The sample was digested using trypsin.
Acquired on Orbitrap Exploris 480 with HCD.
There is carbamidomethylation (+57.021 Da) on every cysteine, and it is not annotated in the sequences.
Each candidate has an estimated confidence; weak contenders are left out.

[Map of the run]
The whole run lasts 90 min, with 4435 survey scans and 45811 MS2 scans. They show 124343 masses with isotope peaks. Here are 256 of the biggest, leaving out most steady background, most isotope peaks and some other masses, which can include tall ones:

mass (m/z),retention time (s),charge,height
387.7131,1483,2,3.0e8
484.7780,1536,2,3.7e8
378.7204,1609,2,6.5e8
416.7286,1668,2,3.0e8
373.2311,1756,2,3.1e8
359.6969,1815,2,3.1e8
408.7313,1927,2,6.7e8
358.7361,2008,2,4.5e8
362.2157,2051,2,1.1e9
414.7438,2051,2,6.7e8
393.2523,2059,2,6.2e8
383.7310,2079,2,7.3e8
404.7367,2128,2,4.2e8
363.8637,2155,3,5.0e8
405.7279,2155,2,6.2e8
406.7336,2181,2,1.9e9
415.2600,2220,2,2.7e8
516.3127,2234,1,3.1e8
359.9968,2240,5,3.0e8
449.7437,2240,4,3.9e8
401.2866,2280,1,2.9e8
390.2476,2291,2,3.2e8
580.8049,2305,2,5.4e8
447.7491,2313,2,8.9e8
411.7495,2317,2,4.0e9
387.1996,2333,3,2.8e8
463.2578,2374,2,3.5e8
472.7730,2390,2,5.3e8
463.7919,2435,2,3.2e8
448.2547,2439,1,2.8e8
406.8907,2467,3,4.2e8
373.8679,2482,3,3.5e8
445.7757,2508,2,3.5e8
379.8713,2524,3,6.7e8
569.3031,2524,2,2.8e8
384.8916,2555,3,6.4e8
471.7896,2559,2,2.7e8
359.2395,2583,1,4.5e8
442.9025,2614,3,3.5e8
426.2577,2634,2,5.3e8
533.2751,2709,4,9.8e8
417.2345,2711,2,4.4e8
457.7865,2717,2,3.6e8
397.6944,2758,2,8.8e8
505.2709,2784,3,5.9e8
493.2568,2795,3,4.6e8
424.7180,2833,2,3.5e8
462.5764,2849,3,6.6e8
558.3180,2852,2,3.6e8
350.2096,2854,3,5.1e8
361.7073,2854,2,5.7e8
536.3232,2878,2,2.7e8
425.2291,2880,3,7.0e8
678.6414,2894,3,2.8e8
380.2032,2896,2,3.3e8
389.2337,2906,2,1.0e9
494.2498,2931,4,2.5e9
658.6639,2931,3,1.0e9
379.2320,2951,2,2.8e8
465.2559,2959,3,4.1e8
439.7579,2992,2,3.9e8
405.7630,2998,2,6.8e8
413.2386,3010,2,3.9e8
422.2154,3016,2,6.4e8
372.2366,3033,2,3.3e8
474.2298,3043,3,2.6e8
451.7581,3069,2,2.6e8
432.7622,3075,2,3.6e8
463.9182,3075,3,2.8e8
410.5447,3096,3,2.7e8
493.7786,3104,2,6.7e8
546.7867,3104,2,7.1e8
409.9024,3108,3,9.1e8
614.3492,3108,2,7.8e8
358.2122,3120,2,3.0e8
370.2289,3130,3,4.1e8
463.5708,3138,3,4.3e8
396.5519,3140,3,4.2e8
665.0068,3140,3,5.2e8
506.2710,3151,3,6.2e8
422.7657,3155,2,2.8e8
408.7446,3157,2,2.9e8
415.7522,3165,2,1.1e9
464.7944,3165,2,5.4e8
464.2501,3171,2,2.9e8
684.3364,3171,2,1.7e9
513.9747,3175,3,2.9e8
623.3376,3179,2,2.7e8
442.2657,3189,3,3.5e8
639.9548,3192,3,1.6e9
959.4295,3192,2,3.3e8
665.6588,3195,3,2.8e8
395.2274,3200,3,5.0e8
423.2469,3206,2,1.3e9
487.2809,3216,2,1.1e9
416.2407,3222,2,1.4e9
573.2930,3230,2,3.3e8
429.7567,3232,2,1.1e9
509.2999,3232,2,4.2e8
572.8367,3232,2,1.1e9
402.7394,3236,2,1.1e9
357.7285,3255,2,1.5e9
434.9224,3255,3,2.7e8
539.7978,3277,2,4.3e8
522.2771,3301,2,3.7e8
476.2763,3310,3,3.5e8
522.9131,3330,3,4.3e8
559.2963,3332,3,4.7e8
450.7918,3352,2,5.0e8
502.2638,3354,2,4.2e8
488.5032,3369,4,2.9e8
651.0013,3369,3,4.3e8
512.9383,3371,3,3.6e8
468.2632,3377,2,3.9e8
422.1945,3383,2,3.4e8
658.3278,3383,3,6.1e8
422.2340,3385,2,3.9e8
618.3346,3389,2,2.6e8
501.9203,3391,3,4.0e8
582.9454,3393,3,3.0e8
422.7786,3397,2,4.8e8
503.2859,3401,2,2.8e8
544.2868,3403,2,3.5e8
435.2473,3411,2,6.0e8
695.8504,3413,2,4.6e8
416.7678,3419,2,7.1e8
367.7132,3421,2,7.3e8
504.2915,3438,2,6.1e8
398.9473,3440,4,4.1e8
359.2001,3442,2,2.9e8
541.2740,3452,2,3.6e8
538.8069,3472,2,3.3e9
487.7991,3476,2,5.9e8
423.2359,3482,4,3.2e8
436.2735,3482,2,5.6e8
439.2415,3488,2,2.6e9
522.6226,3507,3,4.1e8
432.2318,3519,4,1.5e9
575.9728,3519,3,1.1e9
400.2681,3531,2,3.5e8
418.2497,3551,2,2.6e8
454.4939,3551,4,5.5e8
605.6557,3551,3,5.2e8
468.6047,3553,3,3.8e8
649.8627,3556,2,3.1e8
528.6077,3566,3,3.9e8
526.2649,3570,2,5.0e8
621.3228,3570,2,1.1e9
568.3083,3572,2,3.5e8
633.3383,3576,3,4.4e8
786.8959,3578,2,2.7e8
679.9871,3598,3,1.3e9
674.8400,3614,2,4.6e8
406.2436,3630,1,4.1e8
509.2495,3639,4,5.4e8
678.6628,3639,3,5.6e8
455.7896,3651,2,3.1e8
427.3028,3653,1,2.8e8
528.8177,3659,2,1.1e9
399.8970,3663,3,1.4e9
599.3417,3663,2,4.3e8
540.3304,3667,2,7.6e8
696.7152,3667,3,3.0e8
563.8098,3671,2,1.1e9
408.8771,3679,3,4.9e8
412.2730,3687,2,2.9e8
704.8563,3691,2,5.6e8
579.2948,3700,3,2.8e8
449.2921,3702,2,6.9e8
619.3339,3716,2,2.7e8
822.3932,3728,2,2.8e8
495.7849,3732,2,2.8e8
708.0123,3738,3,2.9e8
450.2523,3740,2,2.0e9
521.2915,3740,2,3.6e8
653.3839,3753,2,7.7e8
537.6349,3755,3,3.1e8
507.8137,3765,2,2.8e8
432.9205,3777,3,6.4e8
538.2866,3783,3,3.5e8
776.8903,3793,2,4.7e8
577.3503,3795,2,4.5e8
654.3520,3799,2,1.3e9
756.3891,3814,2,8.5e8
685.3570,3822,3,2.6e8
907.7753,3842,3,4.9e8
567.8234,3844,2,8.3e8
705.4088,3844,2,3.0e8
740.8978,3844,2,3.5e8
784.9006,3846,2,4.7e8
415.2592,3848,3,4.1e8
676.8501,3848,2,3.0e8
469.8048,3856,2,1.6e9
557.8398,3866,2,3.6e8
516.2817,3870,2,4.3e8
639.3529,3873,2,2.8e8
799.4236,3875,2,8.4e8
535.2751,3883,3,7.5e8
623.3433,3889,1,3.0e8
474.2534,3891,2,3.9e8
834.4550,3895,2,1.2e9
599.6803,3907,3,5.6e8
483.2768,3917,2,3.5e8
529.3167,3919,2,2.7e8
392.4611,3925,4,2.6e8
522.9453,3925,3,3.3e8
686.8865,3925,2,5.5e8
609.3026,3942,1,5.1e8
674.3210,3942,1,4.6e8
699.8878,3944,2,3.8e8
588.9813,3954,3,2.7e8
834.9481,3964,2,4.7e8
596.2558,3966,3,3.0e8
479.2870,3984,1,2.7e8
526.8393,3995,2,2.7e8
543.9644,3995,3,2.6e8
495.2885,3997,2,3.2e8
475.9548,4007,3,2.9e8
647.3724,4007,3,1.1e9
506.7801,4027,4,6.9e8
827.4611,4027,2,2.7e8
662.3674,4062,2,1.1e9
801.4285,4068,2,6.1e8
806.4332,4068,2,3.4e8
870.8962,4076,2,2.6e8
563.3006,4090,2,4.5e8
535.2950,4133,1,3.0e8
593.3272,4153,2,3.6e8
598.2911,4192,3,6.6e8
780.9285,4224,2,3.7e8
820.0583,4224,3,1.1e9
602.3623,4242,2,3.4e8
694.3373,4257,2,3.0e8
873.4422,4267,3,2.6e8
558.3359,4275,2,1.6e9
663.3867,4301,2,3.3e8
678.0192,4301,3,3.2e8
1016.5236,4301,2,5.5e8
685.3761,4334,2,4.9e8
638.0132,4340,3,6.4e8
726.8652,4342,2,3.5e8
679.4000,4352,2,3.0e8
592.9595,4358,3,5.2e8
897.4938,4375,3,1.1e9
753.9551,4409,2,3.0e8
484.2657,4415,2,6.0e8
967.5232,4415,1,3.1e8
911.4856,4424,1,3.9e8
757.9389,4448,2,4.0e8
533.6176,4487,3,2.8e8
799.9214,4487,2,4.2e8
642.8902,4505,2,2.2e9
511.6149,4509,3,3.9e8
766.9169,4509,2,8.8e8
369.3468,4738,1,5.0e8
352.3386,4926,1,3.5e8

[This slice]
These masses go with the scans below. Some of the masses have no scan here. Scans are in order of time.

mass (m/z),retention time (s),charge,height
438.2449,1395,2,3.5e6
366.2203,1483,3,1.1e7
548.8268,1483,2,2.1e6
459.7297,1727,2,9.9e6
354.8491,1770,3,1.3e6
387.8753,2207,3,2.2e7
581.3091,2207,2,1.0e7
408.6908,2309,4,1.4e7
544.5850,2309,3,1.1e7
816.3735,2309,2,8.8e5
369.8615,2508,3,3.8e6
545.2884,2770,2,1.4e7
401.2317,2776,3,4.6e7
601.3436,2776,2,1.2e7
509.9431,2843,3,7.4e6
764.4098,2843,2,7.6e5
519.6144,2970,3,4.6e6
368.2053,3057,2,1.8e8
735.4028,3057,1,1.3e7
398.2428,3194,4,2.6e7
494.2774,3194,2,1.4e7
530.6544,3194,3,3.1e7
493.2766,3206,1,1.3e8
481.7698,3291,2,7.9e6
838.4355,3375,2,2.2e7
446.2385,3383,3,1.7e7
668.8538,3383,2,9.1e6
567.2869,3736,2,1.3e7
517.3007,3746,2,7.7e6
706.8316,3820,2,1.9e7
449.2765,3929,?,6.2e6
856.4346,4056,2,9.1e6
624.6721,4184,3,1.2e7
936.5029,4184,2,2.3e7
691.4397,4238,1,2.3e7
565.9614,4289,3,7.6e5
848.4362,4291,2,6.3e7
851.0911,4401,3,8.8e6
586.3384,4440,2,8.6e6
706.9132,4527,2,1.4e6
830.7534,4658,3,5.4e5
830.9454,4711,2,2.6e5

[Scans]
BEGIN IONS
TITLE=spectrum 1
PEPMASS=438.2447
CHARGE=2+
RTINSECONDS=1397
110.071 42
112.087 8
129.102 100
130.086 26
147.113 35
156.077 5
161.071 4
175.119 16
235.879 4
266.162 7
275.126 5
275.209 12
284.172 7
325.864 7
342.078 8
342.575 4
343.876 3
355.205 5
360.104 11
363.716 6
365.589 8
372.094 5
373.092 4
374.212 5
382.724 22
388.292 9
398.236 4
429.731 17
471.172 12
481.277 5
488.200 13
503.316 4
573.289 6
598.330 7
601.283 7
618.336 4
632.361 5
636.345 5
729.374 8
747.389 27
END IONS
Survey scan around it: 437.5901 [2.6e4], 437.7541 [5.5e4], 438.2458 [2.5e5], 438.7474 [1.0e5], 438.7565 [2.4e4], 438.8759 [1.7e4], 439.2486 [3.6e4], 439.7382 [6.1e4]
Likeliest peptide: KDEDIKK
Reliability: 99%
Peak identities:
129.10	y1-H2O
130.09	y1-NH3
147.11	y1
275.21	y2
360.10	int(DED)
388.29	y3
429.73	parent-NH3++
471.17	b4-NH3
488.20	b4
503.32	y4
573.29	a5
601.28	b5
632.36	y5
729.37	b6
747.39	y6

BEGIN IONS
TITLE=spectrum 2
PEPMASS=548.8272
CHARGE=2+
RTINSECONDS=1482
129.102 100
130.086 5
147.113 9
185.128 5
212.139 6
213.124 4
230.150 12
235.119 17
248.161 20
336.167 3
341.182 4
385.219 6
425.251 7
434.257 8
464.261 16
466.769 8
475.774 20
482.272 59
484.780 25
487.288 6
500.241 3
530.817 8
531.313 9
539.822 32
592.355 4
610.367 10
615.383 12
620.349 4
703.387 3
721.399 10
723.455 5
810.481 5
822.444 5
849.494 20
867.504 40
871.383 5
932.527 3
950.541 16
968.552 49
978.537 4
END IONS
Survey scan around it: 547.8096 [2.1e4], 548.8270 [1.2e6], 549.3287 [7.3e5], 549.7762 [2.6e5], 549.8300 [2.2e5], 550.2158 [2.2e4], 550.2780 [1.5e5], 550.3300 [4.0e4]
Likeliest peptide: KTGSIKPHTK
Reliability: 99%
Peak identities:
129.10	y1-H2O
130.09	y1-NH3
147.11	y1
212.14	b2-H2O
213.12	b2-NH3
230.15	b2
235.12	int(PH)
248.16	y2
336.17	int(PHT)
385.22	y3
425.25	b8++
434.26	y8++
464.26	y4-H2O
466.77	b9-H2O++
475.77	b9++
482.27	y4
484.78	y9++
487.29	b5
539.82	parent-H2O++
592.36	y5-H2O
610.37	y5
615.38	b6
723.46	y6
810.48	y7
849.49	b8
867.50	y8
932.53	b9-H2O
950.54	b9
968.55	y9

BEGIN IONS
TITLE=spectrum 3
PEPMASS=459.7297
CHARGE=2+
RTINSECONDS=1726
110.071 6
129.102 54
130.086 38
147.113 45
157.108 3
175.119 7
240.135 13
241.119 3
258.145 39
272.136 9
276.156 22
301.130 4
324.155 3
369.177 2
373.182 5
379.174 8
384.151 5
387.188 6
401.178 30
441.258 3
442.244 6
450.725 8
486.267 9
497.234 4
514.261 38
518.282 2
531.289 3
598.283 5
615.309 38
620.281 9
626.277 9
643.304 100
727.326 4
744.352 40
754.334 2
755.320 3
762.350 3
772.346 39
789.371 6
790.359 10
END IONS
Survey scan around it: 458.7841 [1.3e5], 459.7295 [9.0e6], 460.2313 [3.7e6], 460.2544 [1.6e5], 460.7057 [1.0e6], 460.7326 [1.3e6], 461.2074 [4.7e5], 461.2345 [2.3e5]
Likeliest peptide: RDELEEK
Reliability: 99%
Peak identities:
129.10	y1-H2O
130.09	y1-NH3
147.11	y1
258.15	y2-H2O
272.14	b2
276.16	y2
373.18	a3
384.15	b3-NH3
387.19	y3-H2O
401.18	b3
450.73	parent-H2O++
486.27	a4
497.23	b4-NH3
514.26	b4
518.28	y4
615.31	a5
626.28	b5-NH3
643.30	b5
744.35	a6
754.33	b6-H2O
755.32	b6-NH3
762.35	y6
772.35	b6

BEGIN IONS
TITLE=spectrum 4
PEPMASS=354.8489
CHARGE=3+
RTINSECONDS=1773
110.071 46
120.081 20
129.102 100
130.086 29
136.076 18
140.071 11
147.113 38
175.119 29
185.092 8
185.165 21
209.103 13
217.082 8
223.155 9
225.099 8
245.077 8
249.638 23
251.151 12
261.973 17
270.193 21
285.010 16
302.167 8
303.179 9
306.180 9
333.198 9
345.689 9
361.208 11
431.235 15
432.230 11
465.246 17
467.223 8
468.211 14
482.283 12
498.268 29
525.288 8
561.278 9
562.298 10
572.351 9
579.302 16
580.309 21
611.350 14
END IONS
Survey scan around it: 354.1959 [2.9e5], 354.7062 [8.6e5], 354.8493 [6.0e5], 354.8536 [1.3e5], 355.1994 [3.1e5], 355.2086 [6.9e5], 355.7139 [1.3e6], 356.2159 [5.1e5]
Likeliest peptide: ETDEEIAKK
Reliability: 60%
Peak identities:
129.10	y1-H2O
130.09	y1-NH3
147.11	y1

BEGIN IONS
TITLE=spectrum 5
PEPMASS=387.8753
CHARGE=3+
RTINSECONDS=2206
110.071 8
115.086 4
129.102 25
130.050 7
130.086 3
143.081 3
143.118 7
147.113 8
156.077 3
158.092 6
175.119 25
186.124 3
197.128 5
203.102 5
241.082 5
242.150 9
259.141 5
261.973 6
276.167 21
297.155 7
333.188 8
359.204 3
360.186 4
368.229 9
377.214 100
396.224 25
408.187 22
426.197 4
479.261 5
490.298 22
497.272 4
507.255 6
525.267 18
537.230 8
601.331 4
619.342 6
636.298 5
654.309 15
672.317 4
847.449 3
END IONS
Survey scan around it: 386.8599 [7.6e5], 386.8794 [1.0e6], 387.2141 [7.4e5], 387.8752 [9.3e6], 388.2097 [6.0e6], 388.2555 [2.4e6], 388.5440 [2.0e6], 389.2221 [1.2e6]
Likeliest peptide: EGKVEEITTR
Reliability: 99%
Peak identities:
158.09	y1-NH3
175.12	y1
186.12	int(GK)
203.10	int(TT)
259.14	y2-NH3
276.17	y2
297.16	b3-H2O
359.20	y3-H2O
360.19	y3-NH3
377.21	y3
396.22	b4-H2O
490.30	y4
525.27	b5-H2O
601.33	y5-H2O
619.34	y5
654.31	b6-H2O
672.32	b6
847.45	y7

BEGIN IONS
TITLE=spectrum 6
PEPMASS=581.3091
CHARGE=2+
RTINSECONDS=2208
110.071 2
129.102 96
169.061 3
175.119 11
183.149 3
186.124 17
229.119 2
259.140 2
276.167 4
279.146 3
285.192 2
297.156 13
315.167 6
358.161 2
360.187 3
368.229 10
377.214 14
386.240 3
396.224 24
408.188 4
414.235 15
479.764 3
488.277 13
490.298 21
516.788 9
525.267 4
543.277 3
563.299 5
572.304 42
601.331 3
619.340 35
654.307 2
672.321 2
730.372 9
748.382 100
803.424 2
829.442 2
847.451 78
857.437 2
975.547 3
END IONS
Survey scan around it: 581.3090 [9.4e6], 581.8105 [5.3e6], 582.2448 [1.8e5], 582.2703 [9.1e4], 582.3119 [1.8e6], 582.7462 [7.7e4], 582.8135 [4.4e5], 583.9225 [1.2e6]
Same neutral mass as scan 5, at another charge and at about the same time. Shared peaks include that scan's b6, y1, y2, y3, y4, y5 and y7.
Likeliest peptide: EGKVEEITTR
Reliability: 99%
Peak identities:
169.06	b2-H2O
175.12	y1
186.12	int(GK)
229.12	int(VE)
259.14	y2-NH3
276.17	y2
285.19	int(GKV)
297.16	b3-H2O
315.17	b3
358.16	int(VEE)
360.19	y3-NH3
377.21	y3
386.24	a4
396.22	b4-H2O
414.24	b4
479.76	y8-NH3++
488.28	y8++
490.30	y4
516.79	y9++
525.27	b5-H2O
543.28	b5
572.30	parent-H2O++
601.33	y5-H2O
619.34	y5
654.31	b6-H2O
672.32	b6
730.37	y6-H2O
748.38	y6
829.44	y7-H2O
847.45	y7
975.55	y8

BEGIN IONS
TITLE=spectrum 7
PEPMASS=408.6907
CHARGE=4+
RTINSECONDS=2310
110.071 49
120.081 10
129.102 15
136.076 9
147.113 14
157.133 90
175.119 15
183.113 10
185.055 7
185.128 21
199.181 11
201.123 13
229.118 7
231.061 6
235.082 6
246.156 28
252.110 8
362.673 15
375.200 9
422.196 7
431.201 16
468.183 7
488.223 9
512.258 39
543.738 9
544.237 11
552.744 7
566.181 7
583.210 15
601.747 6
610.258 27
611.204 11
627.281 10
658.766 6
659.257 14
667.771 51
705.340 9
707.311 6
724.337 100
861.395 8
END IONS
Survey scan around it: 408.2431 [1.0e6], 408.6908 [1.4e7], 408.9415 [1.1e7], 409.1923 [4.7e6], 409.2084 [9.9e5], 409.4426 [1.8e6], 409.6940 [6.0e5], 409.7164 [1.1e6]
Likeliest peptide: ALLDDENHPDHEAR
Reliability: 99%
Peak identities:
110.07	immonium H
157.13	a2
175.12	y1
185.13	b2
201.12	int(LD-CO)
229.12	int(LD)
231.06	int(DD)
246.16	y2
252.11	int(NH)
362.67	y6++
375.20	y3
422.20	y7-H2O++
431.20	y7++
488.22	y8++
512.26	y4
543.74	y9-H2O++
544.24	y9-H2O++ isotope
552.74	y9++
601.75	y10-NH3++
610.26	y10++
627.28	y5
658.77	y11-H2O++
659.26	y11-NH3++
667.77	y11++
707.31	y6-NH3
724.34	y6
861.40	y7

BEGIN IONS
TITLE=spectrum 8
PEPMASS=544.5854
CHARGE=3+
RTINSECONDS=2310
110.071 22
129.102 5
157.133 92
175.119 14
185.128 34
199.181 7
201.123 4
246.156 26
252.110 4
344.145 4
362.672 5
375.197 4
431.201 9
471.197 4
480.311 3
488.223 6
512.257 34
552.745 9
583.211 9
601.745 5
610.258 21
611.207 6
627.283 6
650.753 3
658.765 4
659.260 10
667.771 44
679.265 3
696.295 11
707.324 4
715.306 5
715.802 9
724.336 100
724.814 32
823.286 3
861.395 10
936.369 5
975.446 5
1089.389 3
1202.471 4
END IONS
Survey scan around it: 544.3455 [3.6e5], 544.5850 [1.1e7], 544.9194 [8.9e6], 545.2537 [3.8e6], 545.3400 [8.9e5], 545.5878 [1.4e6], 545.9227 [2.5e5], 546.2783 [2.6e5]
Same neutral mass as scan 7, in a different charge state and at about the same time. Recurring here: scan 7's y6, y6++, y7, y7++, y8++, y9++, y10++ and y11++.
Likeliest peptide: ALLDDENHPDHEAR
Reliability: 99%
Peak identities:
110.07	immonium H
157.13	a2
175.12	y1
185.13	b2
246.16	y2
252.11	int(NH)
344.15	int(LDD)
362.67	y6++
375.20	y3
431.20	y7++
488.22	y8++
512.26	y4
552.75	y9++
601.75	y10-NH3++
610.26	y10++
627.28	y5
658.77	y11-H2O++
659.26	y11-NH3++
667.77	y11++
715.31	y12-H2O++
715.80	y12-NH3++
724.34	y6
861.40	y7
975.45	y8
1202.47	y10-NH3

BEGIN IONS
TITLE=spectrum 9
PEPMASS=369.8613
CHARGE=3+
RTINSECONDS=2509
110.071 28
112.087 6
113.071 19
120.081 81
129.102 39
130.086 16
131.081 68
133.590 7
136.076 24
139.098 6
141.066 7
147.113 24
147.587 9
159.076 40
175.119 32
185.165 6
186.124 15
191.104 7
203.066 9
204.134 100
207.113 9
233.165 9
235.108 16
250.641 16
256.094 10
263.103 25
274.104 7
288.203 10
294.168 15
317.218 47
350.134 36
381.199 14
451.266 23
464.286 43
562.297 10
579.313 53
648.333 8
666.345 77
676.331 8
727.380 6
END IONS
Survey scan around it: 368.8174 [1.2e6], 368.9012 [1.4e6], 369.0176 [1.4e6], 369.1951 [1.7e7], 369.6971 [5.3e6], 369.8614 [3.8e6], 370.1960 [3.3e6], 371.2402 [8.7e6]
Likeliest peptide: RHSFEYLR
Reliability: 99%
Peak identities:
110.07	immonium H
112.09	immonium R-NH3
120.08	immonium F
136.08	immonium Y
147.59	b2++
175.12	y1
191.10	b3++
288.20	y2
294.17	b2
381.20	b3
451.27	y3
562.30	y4-H2O
727.38	y5

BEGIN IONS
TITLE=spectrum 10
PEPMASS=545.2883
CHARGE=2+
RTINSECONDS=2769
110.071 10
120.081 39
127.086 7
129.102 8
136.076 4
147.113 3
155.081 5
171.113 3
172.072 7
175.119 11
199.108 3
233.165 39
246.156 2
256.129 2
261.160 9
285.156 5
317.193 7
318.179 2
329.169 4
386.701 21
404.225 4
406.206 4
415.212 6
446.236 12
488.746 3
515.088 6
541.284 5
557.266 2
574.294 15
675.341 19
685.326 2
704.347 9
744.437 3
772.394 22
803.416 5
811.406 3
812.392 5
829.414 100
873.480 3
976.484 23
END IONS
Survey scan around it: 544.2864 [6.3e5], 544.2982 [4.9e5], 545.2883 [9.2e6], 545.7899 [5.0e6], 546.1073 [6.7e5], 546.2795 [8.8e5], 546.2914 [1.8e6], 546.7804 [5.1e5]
Likeliest peptide: IFGPTQEAAR
Reliability: 99%
Peak identities:
120.08	immonium F
127.09	int(GP-CO)
155.08	int(GP)
171.11	int(PT-CO)
175.12	y1
199.11	int(PT)
233.17	a2
246.16	y2
256.13	int(GPT)
261.16	b2
317.19	y3
318.18	b3
329.17	y6-H2O++
386.70	y7++
406.21	y8-H2O++
415.21	y8++
446.24	y4
488.75	y9++
557.27	y5-NH3
574.29	y5
675.34	y6
772.39	y7
811.41	y8-H2O
812.39	y8-NH3
829.41	y8
976.48	y9

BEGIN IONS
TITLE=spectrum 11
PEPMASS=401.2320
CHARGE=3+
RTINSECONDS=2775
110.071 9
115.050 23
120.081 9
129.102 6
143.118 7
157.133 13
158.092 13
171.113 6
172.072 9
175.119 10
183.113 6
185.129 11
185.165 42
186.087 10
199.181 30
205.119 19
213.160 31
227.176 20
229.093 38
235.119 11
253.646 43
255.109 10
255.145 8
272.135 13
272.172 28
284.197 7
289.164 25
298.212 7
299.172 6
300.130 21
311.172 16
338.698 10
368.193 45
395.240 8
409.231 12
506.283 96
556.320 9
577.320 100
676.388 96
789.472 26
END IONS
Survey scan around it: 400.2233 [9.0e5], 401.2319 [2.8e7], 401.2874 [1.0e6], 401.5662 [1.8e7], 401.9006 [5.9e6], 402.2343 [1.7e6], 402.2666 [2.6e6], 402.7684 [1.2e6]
Likeliest peptide: GGNAIIVAPHPR
Reliability: 99%
Peak identities:
110.07	immonium H
115.05	b2
143.12	int(VA-CO)
157.13	int(AI-CO)
158.09	y1-NH3
171.11	int(VA)
172.07	int(GN)
175.12	y1
185.13	int(AI)
185.17	int(IV-CO)
186.09	int(NA)
199.18	int(II-CO)
205.12	y3++
213.16	int(IV)
227.18	int(II)
229.09	b3
235.12	int(PH)
253.65	y4++
255.15	y2-NH3
272.14	a4
272.17	y2
284.20	int(IVA)
289.16	y5++
298.21	int(AII)
299.17	int(NAI)
300.13	b4
338.70	y6++
395.24	y7++
409.23	y3
506.28	y4
577.32	y5
676.39	y6
789.47	y7

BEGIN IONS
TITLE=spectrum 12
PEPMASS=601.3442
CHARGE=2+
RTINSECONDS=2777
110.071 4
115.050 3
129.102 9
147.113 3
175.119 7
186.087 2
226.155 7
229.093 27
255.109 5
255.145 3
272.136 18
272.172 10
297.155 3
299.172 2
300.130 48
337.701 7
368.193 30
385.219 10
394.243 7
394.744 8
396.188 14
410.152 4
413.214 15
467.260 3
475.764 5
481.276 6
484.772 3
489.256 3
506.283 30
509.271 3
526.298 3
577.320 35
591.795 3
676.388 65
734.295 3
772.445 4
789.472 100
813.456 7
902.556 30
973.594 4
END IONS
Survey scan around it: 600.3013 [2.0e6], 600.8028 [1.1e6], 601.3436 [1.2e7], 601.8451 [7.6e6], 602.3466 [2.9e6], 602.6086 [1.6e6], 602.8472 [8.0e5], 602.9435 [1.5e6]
Same neutral mass as scan 11, at another charge and at about the same time. Shared peaks include scan 11's b3, b4, y1, y2, y4, y5, y6 and y7.
Likeliest peptide: GGNAIIVAPHPR
Reliability: 99%
Peak identities:
110.07	immonium H
115.05	b2
175.12	y1
186.09	int(NA)
229.09	b3
255.15	y2-NH3
272.14	a4
272.17	y2
299.17	int(NAI)
300.13	b4
385.22	a5
396.19	b5-NH3
413.21	b5
489.26	y4-NH3
506.28	y4
509.27	b6-NH3
526.30	b6
577.32	y5
676.39	y6
772.45	y7-NH3
789.47	y7
902.56	y8
973.59	y9

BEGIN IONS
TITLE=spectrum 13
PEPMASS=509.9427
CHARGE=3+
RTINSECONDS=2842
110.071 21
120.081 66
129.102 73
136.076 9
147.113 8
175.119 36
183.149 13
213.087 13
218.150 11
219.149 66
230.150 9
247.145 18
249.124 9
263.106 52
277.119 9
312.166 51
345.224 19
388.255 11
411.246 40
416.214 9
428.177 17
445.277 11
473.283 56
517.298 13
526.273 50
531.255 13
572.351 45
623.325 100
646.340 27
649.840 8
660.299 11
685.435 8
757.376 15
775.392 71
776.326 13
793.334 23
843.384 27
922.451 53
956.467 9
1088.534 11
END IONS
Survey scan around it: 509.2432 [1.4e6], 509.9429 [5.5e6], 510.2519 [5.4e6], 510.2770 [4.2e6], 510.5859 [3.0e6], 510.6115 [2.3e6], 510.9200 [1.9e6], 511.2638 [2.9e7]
Likeliest peptide: TKGEPGTGDIVQAVR
Reliability: 99%
Peak identities:
175.12	y1
230.15	b2
345.22	y3
416.21	b4
428.18	int(PGTGD)
473.28	y4
572.35	y5
649.84	y13++
685.44	y6
843.38	b9
956.47	b10
Likely co-fragmented peptide: EGSKFEDLPDVHR (3+, m/z 510.25): y3 411.25, y4 526.27, y5 623.33, b7 793.33

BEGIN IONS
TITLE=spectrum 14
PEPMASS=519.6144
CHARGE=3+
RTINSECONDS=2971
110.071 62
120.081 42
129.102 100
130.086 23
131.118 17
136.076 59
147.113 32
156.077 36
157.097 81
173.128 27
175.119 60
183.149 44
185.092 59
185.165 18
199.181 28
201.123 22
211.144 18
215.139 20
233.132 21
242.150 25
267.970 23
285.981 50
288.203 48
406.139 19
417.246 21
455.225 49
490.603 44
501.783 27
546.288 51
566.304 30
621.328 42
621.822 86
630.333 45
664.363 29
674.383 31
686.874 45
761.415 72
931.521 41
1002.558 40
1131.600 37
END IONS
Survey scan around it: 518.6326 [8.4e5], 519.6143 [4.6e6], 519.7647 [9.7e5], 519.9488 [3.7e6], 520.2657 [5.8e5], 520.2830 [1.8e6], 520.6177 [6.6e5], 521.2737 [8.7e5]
Likeliest peptide: SPLQEAGLSKEEIR
Reliability: 99%
Peak identities:
157.10	a2
173.13	int(LS-CO)
175.12	y1
183.15	int(PL-CO)
185.09	b2
201.12	int(LS)
211.14	int(PL)
242.15	int(LQ)
288.20	y2
417.25	y3
490.60	y13+++
501.78	y9++
546.29	y4
566.30	y10++
621.33	y11-H2O++
621.82	y11-NH3++
630.33	y11++
674.38	y5
686.87	y12++
761.42	y6
931.52	y8
1002.56	y9
1131.60	y10

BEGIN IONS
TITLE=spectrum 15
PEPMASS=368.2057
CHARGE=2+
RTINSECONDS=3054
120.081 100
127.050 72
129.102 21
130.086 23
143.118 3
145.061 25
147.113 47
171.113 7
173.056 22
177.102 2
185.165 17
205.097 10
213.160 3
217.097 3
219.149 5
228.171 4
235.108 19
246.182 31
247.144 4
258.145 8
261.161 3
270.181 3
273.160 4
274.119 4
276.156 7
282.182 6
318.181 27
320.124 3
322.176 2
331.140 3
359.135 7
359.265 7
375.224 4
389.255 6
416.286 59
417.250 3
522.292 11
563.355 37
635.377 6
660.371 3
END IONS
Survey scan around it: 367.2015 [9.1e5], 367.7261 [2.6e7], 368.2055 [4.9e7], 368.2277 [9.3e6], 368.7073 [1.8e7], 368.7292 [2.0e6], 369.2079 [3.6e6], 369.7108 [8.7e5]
Likeliest peptide: GDFGLVK
Reliability: 99%
Peak identities:
120.08	immonium F
129.10	y1-H2O
130.09	y1-NH3
143.12	int(GL-CO)
145.06	a2
147.11	y1
171.11	int(GL)
173.06	b2
177.10	int(FG-CO)
185.17	int(LV-CO)
205.10	int(FG)
213.16	int(LV)
228.17	y2-H2O
246.18	y2
270.18	int(GLV)
282.18	y5++
318.18	int(FGL)
320.12	b3
359.14	b4-H2O
359.27	y3
416.29	y4
417.25	int(FGLV)
563.36	y5
660.37	y6-H2O

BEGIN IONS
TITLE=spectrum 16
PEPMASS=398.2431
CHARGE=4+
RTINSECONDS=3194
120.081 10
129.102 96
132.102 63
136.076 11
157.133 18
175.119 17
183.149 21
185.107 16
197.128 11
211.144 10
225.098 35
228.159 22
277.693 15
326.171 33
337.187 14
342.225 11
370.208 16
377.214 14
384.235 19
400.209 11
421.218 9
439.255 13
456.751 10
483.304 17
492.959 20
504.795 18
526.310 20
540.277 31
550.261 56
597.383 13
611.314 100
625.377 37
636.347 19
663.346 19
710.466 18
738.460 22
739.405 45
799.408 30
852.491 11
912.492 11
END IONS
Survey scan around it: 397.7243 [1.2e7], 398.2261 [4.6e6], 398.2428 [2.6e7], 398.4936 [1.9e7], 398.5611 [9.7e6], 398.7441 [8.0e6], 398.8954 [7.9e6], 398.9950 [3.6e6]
Likeliest peptide: INRVVGVIKAYTTR
Reliability: 99%
Peak identities:
136.08	immonium Y
175.12	y1
370.21	y6++
377.21	y3
384.24	b3
483.30	b4
492.96	y13+++
504.80	y9++
540.28	y4
611.31	y5
710.47	a7
738.46	b7
739.41	y6
852.49	y7

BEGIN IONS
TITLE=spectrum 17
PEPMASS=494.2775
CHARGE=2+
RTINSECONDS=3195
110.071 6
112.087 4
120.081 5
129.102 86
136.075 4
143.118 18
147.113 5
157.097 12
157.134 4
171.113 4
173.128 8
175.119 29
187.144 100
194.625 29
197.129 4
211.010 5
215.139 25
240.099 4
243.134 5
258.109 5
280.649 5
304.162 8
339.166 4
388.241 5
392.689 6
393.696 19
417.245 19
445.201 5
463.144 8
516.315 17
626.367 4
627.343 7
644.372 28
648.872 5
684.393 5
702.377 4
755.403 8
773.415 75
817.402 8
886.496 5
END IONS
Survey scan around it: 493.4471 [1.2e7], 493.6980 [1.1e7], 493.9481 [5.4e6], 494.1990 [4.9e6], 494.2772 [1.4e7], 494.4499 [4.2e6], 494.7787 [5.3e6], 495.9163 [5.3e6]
Likeliest peptide: TLEQVLER
Reliability: 98%
Peak identities:
112.09	immonium R-NH3
175.12	y1
187.14	a2
197.13	b2-H2O
215.14	b2
240.10	int(EQ-H2O)
243.13	int(LE)
258.11	int(EQ)
304.16	y2
417.25	y3
516.32	y4
626.37	y5-H2O
627.34	y5-NH3
644.37	y5
684.39	b6
755.40	y6-H2O
773.42	y6
886.50	y7

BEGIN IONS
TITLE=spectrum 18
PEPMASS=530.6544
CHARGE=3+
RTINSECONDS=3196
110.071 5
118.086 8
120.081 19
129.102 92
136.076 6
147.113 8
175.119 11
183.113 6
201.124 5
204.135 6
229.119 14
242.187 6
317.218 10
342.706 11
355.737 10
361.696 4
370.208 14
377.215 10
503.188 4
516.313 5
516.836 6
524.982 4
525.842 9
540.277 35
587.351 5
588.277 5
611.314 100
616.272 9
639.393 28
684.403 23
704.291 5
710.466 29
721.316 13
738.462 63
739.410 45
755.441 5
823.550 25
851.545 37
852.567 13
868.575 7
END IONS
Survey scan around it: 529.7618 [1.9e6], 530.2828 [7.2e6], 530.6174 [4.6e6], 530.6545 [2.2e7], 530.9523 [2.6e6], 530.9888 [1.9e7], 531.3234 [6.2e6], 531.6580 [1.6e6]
The same neutral mass as scan 16, at another charge and at about the same time. Recurring here: that scan's b7, y1, y3, y4, y5, y6 and y6++.
Likeliest peptide: INRVVGVIKAYTTR
Reliability: 99%
Peak identities:
136.08	immonium Y
175.12	y1
242.19	int(IK)
361.70	y6-NH3++
370.21	y6++
377.22	y3
516.84	b10-H2O++
524.98	parent-NH3+++
525.84	b10++
540.28	y4
611.31	y5
639.39	b6
710.47	a7
738.46	b7
739.41	y6
823.55	a8
851.55	b8
Likely co-fragmented peptide: DKFSNEIAPALQQK (3+, m/z 530.28): y1 147.11, y4 516.31, y5 587.35, y6 684.40, b6 721.32, y7 755.44

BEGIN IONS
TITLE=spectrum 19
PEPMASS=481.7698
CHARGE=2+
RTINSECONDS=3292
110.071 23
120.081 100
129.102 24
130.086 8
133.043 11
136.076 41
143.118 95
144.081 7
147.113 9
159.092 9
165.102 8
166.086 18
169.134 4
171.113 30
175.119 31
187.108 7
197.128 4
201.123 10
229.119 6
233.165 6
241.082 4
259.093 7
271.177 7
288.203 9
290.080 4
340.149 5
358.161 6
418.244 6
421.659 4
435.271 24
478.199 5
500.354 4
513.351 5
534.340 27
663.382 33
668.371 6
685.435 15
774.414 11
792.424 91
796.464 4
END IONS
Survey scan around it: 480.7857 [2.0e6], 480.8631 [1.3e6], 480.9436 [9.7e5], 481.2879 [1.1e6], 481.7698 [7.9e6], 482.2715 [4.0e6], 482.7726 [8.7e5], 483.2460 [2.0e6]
Likeliest peptide: AVEEVFIR
Reliability: 99%
Peak identities:
120.08	immonium F
143.12	a2
171.11	b2
175.12	y1
201.12	int(VE-CO)
229.12	int(VE)
241.08	int(EE-H2O)
259.09	int(EE)
271.18	y2-NH3
288.20	y2
340.15	int(VEE-H2O)
358.16	int(VEE)
418.24	y3-NH3
435.27	y3
534.34	y4
663.38	y5
774.41	y6-H2O
792.42	y6

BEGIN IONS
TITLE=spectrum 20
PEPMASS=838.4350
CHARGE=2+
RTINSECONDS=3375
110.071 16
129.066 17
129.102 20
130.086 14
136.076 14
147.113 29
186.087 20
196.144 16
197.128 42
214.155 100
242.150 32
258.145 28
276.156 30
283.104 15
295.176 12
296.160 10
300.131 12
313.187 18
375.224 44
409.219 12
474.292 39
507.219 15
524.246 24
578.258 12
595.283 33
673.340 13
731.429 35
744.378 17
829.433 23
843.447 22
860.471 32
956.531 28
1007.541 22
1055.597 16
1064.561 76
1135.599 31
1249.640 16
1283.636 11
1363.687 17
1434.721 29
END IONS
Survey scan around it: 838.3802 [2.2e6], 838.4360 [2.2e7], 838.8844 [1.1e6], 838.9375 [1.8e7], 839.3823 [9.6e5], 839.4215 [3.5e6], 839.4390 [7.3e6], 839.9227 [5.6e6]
Likeliest peptide: QIANNAGFEGSIVVEK
Reliability: 99%
Peak identities:
129.07	int(AG)
129.10	y1-H2O
130.09	y1-NH3
147.11	y1
186.09	int(AN)
214.16	a2
242.15	b2
258.15	y2-H2O
276.16	y2
295.18	b3-H2O
296.16	b3-NH3
300.13	int(ANN)
313.19	b3
375.22	y3
409.22	b4-H2O
474.29	y4
524.25	b5-NH3
595.28	b6-NH3
673.34	y13-H2O++
731.43	y7
829.43	parent-H2O++
843.45	y8-NH3
860.47	y8
1007.54	y9
1064.56	y10
1135.60	y11
1249.64	y12
1283.64	b13-H2O
1363.69	y13
1434.72	y14

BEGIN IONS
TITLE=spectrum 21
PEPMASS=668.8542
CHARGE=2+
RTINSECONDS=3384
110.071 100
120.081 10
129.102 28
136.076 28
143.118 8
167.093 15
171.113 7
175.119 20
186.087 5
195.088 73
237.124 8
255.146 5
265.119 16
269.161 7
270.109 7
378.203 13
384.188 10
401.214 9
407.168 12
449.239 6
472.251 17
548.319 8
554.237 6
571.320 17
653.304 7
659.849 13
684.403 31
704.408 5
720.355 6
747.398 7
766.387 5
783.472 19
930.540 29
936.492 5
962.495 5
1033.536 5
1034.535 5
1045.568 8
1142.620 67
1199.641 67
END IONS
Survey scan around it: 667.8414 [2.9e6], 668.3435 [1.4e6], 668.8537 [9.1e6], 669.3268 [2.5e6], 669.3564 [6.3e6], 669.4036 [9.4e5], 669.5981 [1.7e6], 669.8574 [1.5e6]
Likeliest peptide: HGPDFVLVAPER
Reliability: 99%
Peak identities:
110.07	immonium H
120.08	immonium F
143.12	int(VA-CO)
167.09	a2
171.11	int(VA)
175.12	y1
195.09	b2
270.11	int(GPD)
384.19	y3-NH3
401.21	y3
407.17	b4
472.25	y4
554.24	b5
571.32	y5
653.30	b6
659.85	parent-H2O++
684.40	y6
766.39	b7
783.47	y7
930.54	y8
936.49	b9
1045.57	y9
1142.62	y10
1199.64	y11

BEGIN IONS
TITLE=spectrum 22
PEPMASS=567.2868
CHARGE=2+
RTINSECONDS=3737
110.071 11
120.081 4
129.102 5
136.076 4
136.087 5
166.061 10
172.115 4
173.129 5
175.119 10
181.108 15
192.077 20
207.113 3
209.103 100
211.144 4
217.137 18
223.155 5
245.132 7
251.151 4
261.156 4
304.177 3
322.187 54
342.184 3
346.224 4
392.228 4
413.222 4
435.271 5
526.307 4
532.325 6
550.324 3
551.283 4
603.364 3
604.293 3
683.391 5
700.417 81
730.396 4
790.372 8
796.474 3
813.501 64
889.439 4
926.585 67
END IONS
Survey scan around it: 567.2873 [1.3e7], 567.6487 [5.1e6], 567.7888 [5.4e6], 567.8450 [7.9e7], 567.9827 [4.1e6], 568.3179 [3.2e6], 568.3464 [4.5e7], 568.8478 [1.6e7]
Likeliest peptide: MLVWDDLNK
Reliability: 75%
Peak identities:
129.10	y1-H2O
217.14	a2
245.13	b2
261.16	y2
604.29	y5
790.37	y6
889.44	y7

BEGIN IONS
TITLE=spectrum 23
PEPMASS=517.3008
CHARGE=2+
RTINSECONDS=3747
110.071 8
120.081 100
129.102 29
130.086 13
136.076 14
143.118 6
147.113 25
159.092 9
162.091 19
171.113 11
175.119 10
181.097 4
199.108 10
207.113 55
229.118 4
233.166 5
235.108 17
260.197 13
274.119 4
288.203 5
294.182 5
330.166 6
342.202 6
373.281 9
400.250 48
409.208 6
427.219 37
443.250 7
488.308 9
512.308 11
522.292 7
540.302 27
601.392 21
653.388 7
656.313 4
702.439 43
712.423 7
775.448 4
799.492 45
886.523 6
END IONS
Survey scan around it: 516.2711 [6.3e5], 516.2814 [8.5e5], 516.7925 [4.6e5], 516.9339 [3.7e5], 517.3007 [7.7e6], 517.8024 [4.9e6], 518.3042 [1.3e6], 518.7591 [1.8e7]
Likeliest peptide: FSPTLDIIK
Reliability: 99%
Peak identities:
120.08	immonium F
129.10	y1-H2O
130.09	y1-NH3
147.11	y1
171.11	int(PT-CO)
181.10	int(PT-H2O)
199.11	int(PT)
207.11	a2
229.12	int(LD)
235.11	b2
260.20	y2
330.17	int(TLD)
342.20	int(LDI)
373.28	y3
400.25	y7++
427.22	int(PTLD)
443.25	int(TLDI)
488.31	y4
540.30	int(PTLDI)
601.39	y5
653.39	int(PTLDII)
702.44	y6
799.49	y7
886.52	y8

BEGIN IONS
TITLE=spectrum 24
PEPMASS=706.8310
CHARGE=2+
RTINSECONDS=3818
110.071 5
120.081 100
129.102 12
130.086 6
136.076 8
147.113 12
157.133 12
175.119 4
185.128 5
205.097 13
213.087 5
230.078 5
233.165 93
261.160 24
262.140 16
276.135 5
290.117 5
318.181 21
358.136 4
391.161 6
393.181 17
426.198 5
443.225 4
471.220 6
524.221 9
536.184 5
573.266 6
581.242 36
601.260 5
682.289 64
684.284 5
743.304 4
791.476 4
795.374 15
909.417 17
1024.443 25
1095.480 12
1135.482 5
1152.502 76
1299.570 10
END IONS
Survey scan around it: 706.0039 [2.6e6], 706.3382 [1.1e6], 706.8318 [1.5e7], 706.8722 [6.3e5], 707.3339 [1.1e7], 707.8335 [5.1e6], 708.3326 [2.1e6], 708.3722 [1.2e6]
Likeliest peptide: LFGADNITGMMDK
Reliability: 99%
Peak identities:
120.08	immonium F
129.10	y1-H2O
130.09	y1-NH3
147.11	y1
205.10	int(FG)
230.08	int(DN)
233.17	a2
261.16	b2
262.14	y2
276.14	int(FGA)
290.12	int(TGM)
318.18	b3
358.14	int(GADN)
391.16	int(FGAD)
393.18	y3
524.22	y4
581.24	y5
601.26	b6-NH3
682.29	y6
795.37	y7
909.42	y8
1024.44	y9
1095.48	y10
1135.48	y11-NH3
1152.50	y11
1299.57	y12

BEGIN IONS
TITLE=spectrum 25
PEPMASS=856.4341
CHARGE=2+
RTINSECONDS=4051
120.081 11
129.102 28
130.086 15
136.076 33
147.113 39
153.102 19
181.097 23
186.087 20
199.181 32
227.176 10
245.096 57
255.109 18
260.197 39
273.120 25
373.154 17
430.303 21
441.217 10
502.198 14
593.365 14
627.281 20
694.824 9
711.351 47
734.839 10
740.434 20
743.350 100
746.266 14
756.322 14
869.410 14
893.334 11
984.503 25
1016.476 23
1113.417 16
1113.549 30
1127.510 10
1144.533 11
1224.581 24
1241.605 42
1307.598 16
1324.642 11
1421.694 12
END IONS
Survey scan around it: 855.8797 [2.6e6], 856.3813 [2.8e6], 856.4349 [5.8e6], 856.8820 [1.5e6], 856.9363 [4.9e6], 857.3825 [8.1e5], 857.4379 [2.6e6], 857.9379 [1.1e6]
Likeliest peptide: LLPM[Oxidation]QEEDFYGILK
Reliability: 99%
Peak identities:
120.08	immonium F
129.10	y1-H2O
130.09	y1-NH3
136.08	immonium Y
147.11	y1
199.18	a2
227.18	b2
245.10	int(PM[Oxidation])
260.20	y2
373.15	int(PM[Oxidation]Q)
430.30	y4
502.20	int(PM[Oxidation]QE)
593.37	y5
694.82	y11++
711.35	y12-CH4SO++
734.84	y12-NH3++
740.43	y6
743.35	y12++
746.27	int(PM[Oxidation]QEED)
984.50	y8
1113.55	y9
1224.58	y10-NH3
1241.61	y10
1324.64	y11-CH4SO
1421.69	y12-CH4SO
Likely co-fragmented peptide: ANSMYQFLEGEYMK (2+, m/z 855.88): b2 186.09, b3 273.12, y3 441.22, y5 627.28, y6 756.32, y7 869.41, y8 1016.48, y9 1144.53, y10 1307.60

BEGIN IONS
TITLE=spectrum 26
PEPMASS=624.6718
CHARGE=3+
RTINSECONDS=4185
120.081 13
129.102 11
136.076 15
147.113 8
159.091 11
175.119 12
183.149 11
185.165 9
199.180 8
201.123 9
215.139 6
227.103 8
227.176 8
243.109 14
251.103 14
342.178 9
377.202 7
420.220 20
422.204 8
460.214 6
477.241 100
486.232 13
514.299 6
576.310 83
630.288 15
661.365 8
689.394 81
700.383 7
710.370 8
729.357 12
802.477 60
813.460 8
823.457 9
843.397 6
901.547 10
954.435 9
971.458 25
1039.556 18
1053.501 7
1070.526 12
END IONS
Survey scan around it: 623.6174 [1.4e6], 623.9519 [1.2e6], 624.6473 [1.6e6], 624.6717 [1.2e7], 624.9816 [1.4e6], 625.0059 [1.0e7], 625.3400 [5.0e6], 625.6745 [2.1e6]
Likeliest peptide: LSWNEVNQVILVGGSTR
Reliability: 99%
Peak identities:
159.09	immonium W
175.12	y1
199.18	int(IL-CO)
201.12	b2
227.18	int(IL)
243.11	int(NQ)
342.18	int(VNQ)
420.22	y4
460.21	y5-NH3
477.24	y5
576.31	y6
630.29	b5
689.39	y7
729.36	b6
802.48	y8
843.40	b7
901.55	y9
954.44	b8-NH3
971.46	b8
1053.50	b9-NH3
1070.53	b9

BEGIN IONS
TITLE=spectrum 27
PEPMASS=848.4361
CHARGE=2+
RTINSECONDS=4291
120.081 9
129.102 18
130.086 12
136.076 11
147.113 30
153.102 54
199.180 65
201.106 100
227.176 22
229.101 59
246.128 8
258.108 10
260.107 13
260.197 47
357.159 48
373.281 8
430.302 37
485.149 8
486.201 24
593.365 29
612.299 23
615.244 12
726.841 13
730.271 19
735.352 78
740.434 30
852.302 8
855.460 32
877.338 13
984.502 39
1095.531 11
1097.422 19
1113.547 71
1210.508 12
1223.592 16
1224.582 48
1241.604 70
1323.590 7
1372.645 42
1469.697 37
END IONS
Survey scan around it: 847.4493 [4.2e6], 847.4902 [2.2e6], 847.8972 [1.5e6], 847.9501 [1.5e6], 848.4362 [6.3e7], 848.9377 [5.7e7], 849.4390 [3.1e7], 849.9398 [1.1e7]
Against scan 25, the neutral mass is about 16.00 Da lighter. Recurring here: that scan's y1, y2, y4, y5, y6, y8, y9 and y10. Moved by the same mass, divided by the ion's charge: that scan's y12++ to 735.35.
Likeliest peptide: LLPMQEEDFYGILK
Reliability: 99%
Peak identities:
120.08	immonium F
129.10	y1-H2O
130.09	y1-NH3
136.08	immonium Y
147.11	y1
199.18	a2
201.11	int(PM-CO)
227.18	b2
229.10	int(PM)
258.11	int(QE)
260.11	int(MQ)
260.20	y2
357.16	int(PMQ)
373.28	y3
430.30	y4
486.20	int(PMQE)
593.37	y5
612.30	y10-H2O++
615.24	int(PMQEE)
726.84	y12-NH3++
730.27	int(PMQEED)
735.35	y12++
740.43	y6
855.46	y7
984.50	y8
1095.53	y9-H2O
1113.55	y9
1223.59	y10-H2O
1224.58	y10-NH3
1241.60	y10
1323.59	b11
1372.65	y11
1469.70	y12

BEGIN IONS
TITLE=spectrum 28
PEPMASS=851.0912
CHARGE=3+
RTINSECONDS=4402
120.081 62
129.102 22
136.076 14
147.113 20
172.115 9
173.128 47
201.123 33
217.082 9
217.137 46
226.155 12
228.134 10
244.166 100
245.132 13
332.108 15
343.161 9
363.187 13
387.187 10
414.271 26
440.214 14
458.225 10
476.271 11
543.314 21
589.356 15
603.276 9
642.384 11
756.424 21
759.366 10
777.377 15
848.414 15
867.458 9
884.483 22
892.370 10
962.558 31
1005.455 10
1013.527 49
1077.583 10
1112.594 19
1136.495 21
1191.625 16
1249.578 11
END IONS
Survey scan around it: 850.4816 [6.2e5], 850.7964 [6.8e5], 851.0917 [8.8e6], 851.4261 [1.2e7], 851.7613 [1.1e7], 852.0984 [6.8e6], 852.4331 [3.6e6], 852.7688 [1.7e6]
Likeliest peptide: SLADAYGVALSEDFVEQNVEGLPK
Reliability: 99%
Peak identities:
120.08	immonium F
129.10	y1-H2O
136.08	immonium Y
147.11	y1
173.13	a2
201.12	b2
217.08	int(SE)
226.16	y2-H2O
228.13	int(GVA)
244.17	y2
332.11	int(SED)
343.16	int(NVE)
387.19	b4
414.27	y4
440.21	b5-H2O
458.23	b5
543.31	y5
603.28	b6-H2O
642.38	y6
756.42	y7
759.37	b8-H2O
777.38	b8
848.41	b9
867.46	y8-NH3
884.48	y8
1013.53	y9
1112.59	y10

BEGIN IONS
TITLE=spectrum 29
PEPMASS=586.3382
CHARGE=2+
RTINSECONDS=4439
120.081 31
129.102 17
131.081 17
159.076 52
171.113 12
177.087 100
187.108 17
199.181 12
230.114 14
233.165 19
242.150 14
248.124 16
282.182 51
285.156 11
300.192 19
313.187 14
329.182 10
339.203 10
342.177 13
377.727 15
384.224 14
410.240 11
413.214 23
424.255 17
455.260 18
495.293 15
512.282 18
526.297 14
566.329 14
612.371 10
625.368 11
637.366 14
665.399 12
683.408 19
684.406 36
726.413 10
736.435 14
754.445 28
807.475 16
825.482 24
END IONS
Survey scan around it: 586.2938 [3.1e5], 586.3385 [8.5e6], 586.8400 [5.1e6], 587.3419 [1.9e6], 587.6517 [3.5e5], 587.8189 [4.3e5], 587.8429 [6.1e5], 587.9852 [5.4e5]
Likeliest peptide: VSILGAAAAAVASA
Reliability: 99%
Peak identities:
159.08	y2-H2O
171.11	int(LG)
177.09	y2
187.11	b2
230.11	y3-H2O
242.15	int(LGA)
248.12	y3
282.18	b3-H2O
285.16	int(AAAA)
300.19	b3
313.19	int(LGAA)
329.18	y4-H2O
612.37	b7
665.40	b8-H2O
683.41	b8
736.44	b9-H2O
754.45	b9
807.48	b10-H2O
825.48	b10

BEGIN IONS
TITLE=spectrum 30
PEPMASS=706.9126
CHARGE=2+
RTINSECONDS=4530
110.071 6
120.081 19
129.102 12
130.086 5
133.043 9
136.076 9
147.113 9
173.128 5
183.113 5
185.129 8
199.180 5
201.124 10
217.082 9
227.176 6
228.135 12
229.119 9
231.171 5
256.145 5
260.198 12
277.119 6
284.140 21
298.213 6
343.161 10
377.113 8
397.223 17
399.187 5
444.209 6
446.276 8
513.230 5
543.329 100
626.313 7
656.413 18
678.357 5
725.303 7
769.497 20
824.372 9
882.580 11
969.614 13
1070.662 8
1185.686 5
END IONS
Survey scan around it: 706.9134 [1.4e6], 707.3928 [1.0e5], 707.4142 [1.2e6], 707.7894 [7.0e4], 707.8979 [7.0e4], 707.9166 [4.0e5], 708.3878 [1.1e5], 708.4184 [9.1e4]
Likeliest peptide: GGLDTSIIIPWLK
Reliability: 99%
Peak identities:
129.10	y1-H2O
130.09	y1-NH3
147.11	y1
173.13	int(SI-CO)
183.11	int(SI-H2O)
199.18	int(II-CO)
201.12	int(SI)
217.08	int(DT)
227.18	int(II)
228.14	b3
229.12	int(LD)
256.15	int(PW-CO)
260.20	y2
284.14	int(PW)
343.16	b4
397.22	int(IPW)
444.21	b5
446.28	y3
513.23	b6-H2O
543.33	y4
626.31	b7-H2O
656.41	y5
769.50	y6
882.58	y7
969.61	y8
1070.66	y9
1185.69	y10

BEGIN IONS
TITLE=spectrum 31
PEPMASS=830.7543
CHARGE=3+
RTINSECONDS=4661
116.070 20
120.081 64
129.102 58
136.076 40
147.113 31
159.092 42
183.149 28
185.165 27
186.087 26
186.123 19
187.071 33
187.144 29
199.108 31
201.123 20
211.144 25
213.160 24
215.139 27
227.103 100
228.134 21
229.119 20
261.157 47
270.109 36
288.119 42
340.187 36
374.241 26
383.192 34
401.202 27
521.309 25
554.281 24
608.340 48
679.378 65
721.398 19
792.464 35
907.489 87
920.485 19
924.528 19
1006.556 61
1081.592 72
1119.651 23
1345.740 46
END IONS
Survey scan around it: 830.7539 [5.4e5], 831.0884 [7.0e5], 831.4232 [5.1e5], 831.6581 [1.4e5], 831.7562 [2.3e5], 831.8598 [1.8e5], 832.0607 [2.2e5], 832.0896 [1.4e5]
Likeliest peptide: GETIIDNAAMEPEIVDLASFLNK
Reliability: 99%
Peak identities:
120.08	immonium F
129.10	y1-H2O
147.11	y1
185.17	int(IV-CO)
186.09	int(NA)
187.07	b2
187.14	int(TI-CO)
199.11	int(EP-CO)
201.12	int(ID-CO)
213.16	int(IV)
215.14	int(TI)
227.10	int(EP)
228.13	int(LN)
229.12	int(ID)
261.16	y2
270.11	b3-H2O
288.12	b3
340.19	int(PEI)
374.24	y3
383.19	b4-H2O
401.20	b4
521.31	y4
554.28	int(PEIVD)
608.34	y5
679.38	y6
792.46	y7
907.49	y8
1006.56	y9
1119.65	y10
1345.74	y12

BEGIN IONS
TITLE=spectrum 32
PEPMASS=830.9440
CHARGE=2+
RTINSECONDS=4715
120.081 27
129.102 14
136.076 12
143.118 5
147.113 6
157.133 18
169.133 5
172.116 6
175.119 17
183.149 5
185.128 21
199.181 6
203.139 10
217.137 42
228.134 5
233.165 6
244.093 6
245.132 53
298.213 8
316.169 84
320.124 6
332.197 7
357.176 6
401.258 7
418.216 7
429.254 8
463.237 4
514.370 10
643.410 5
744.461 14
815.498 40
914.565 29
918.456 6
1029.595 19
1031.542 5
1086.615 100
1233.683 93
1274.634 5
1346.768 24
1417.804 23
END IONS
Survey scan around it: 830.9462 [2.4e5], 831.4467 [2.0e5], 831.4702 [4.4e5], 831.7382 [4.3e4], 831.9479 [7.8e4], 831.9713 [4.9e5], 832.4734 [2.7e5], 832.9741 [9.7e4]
Likeliest peptide: ALLDFETQIDQLALA
Reliability: 85%
Peak identities:
120.08	immonium F
157.13	a2
185.13	b2
203.14	y2
298.21	b3
918.46	b8
1031.54	b9
1274.63	b11

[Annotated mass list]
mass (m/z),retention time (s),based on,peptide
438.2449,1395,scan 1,KDEDIKK
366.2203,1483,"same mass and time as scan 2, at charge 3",KTGSIKPHTK
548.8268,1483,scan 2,KTGSIKPHTK
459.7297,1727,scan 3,RDELEEK
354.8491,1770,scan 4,ETDEEIAKK (uncertain)
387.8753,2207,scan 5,EGKVEEITTR
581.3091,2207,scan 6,EGKVEEITTR
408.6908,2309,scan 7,ALLDDENHPDHEAR
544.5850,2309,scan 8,ALLDDENHPDHEAR
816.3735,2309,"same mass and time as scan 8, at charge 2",ALLDDENHPDHEAR
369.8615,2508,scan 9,RHSFEYLR
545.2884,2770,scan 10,IFGPTQEAAR
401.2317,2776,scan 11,GGNAIIVAPHPR
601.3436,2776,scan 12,GGNAIIVAPHPR
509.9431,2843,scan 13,TKGEPGTGDIVQAVR
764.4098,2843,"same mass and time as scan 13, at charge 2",TKGEPGTGDIVQAVR
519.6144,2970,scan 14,SPLQEAGLSKEEIR
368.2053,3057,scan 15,GDFGLVK
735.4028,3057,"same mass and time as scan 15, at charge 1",GDFGLVK
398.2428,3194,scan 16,INRVVGVIKAYTTR
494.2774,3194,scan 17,TLEQVLER
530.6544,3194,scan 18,INRVVGVIKAYTTR
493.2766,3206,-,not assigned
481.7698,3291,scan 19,AVEEVFIR
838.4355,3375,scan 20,QIANNAGFEGSIVVEK
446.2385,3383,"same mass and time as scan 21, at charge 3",HGPDFVLVAPER
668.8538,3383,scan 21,HGPDFVLVAPER
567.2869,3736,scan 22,MLVWDDLNK (uncertain)
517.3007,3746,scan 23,FSPTLDIIK
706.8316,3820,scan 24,LFGADNITGMMDK
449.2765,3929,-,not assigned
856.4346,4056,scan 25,LLPM[Oxidation]QEEDFYGILK
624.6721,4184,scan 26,LSWNEVNQVILVGGSTR
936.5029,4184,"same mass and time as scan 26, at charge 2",LSWNEVNQVILVGGSTR
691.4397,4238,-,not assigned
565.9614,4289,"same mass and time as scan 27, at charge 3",LLPMQEEDFYGILK
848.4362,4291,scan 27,LLPMQEEDFYGILK
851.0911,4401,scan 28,SLADAYGVALSEDFVEQNVEGLPK
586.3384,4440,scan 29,VSILGAAAAAVASA
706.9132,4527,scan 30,GGLDTSIIIPWLK
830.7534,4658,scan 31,GETIIDNAAMEPEIVDLASFLNK
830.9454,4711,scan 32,ALLDFETQIDQLALA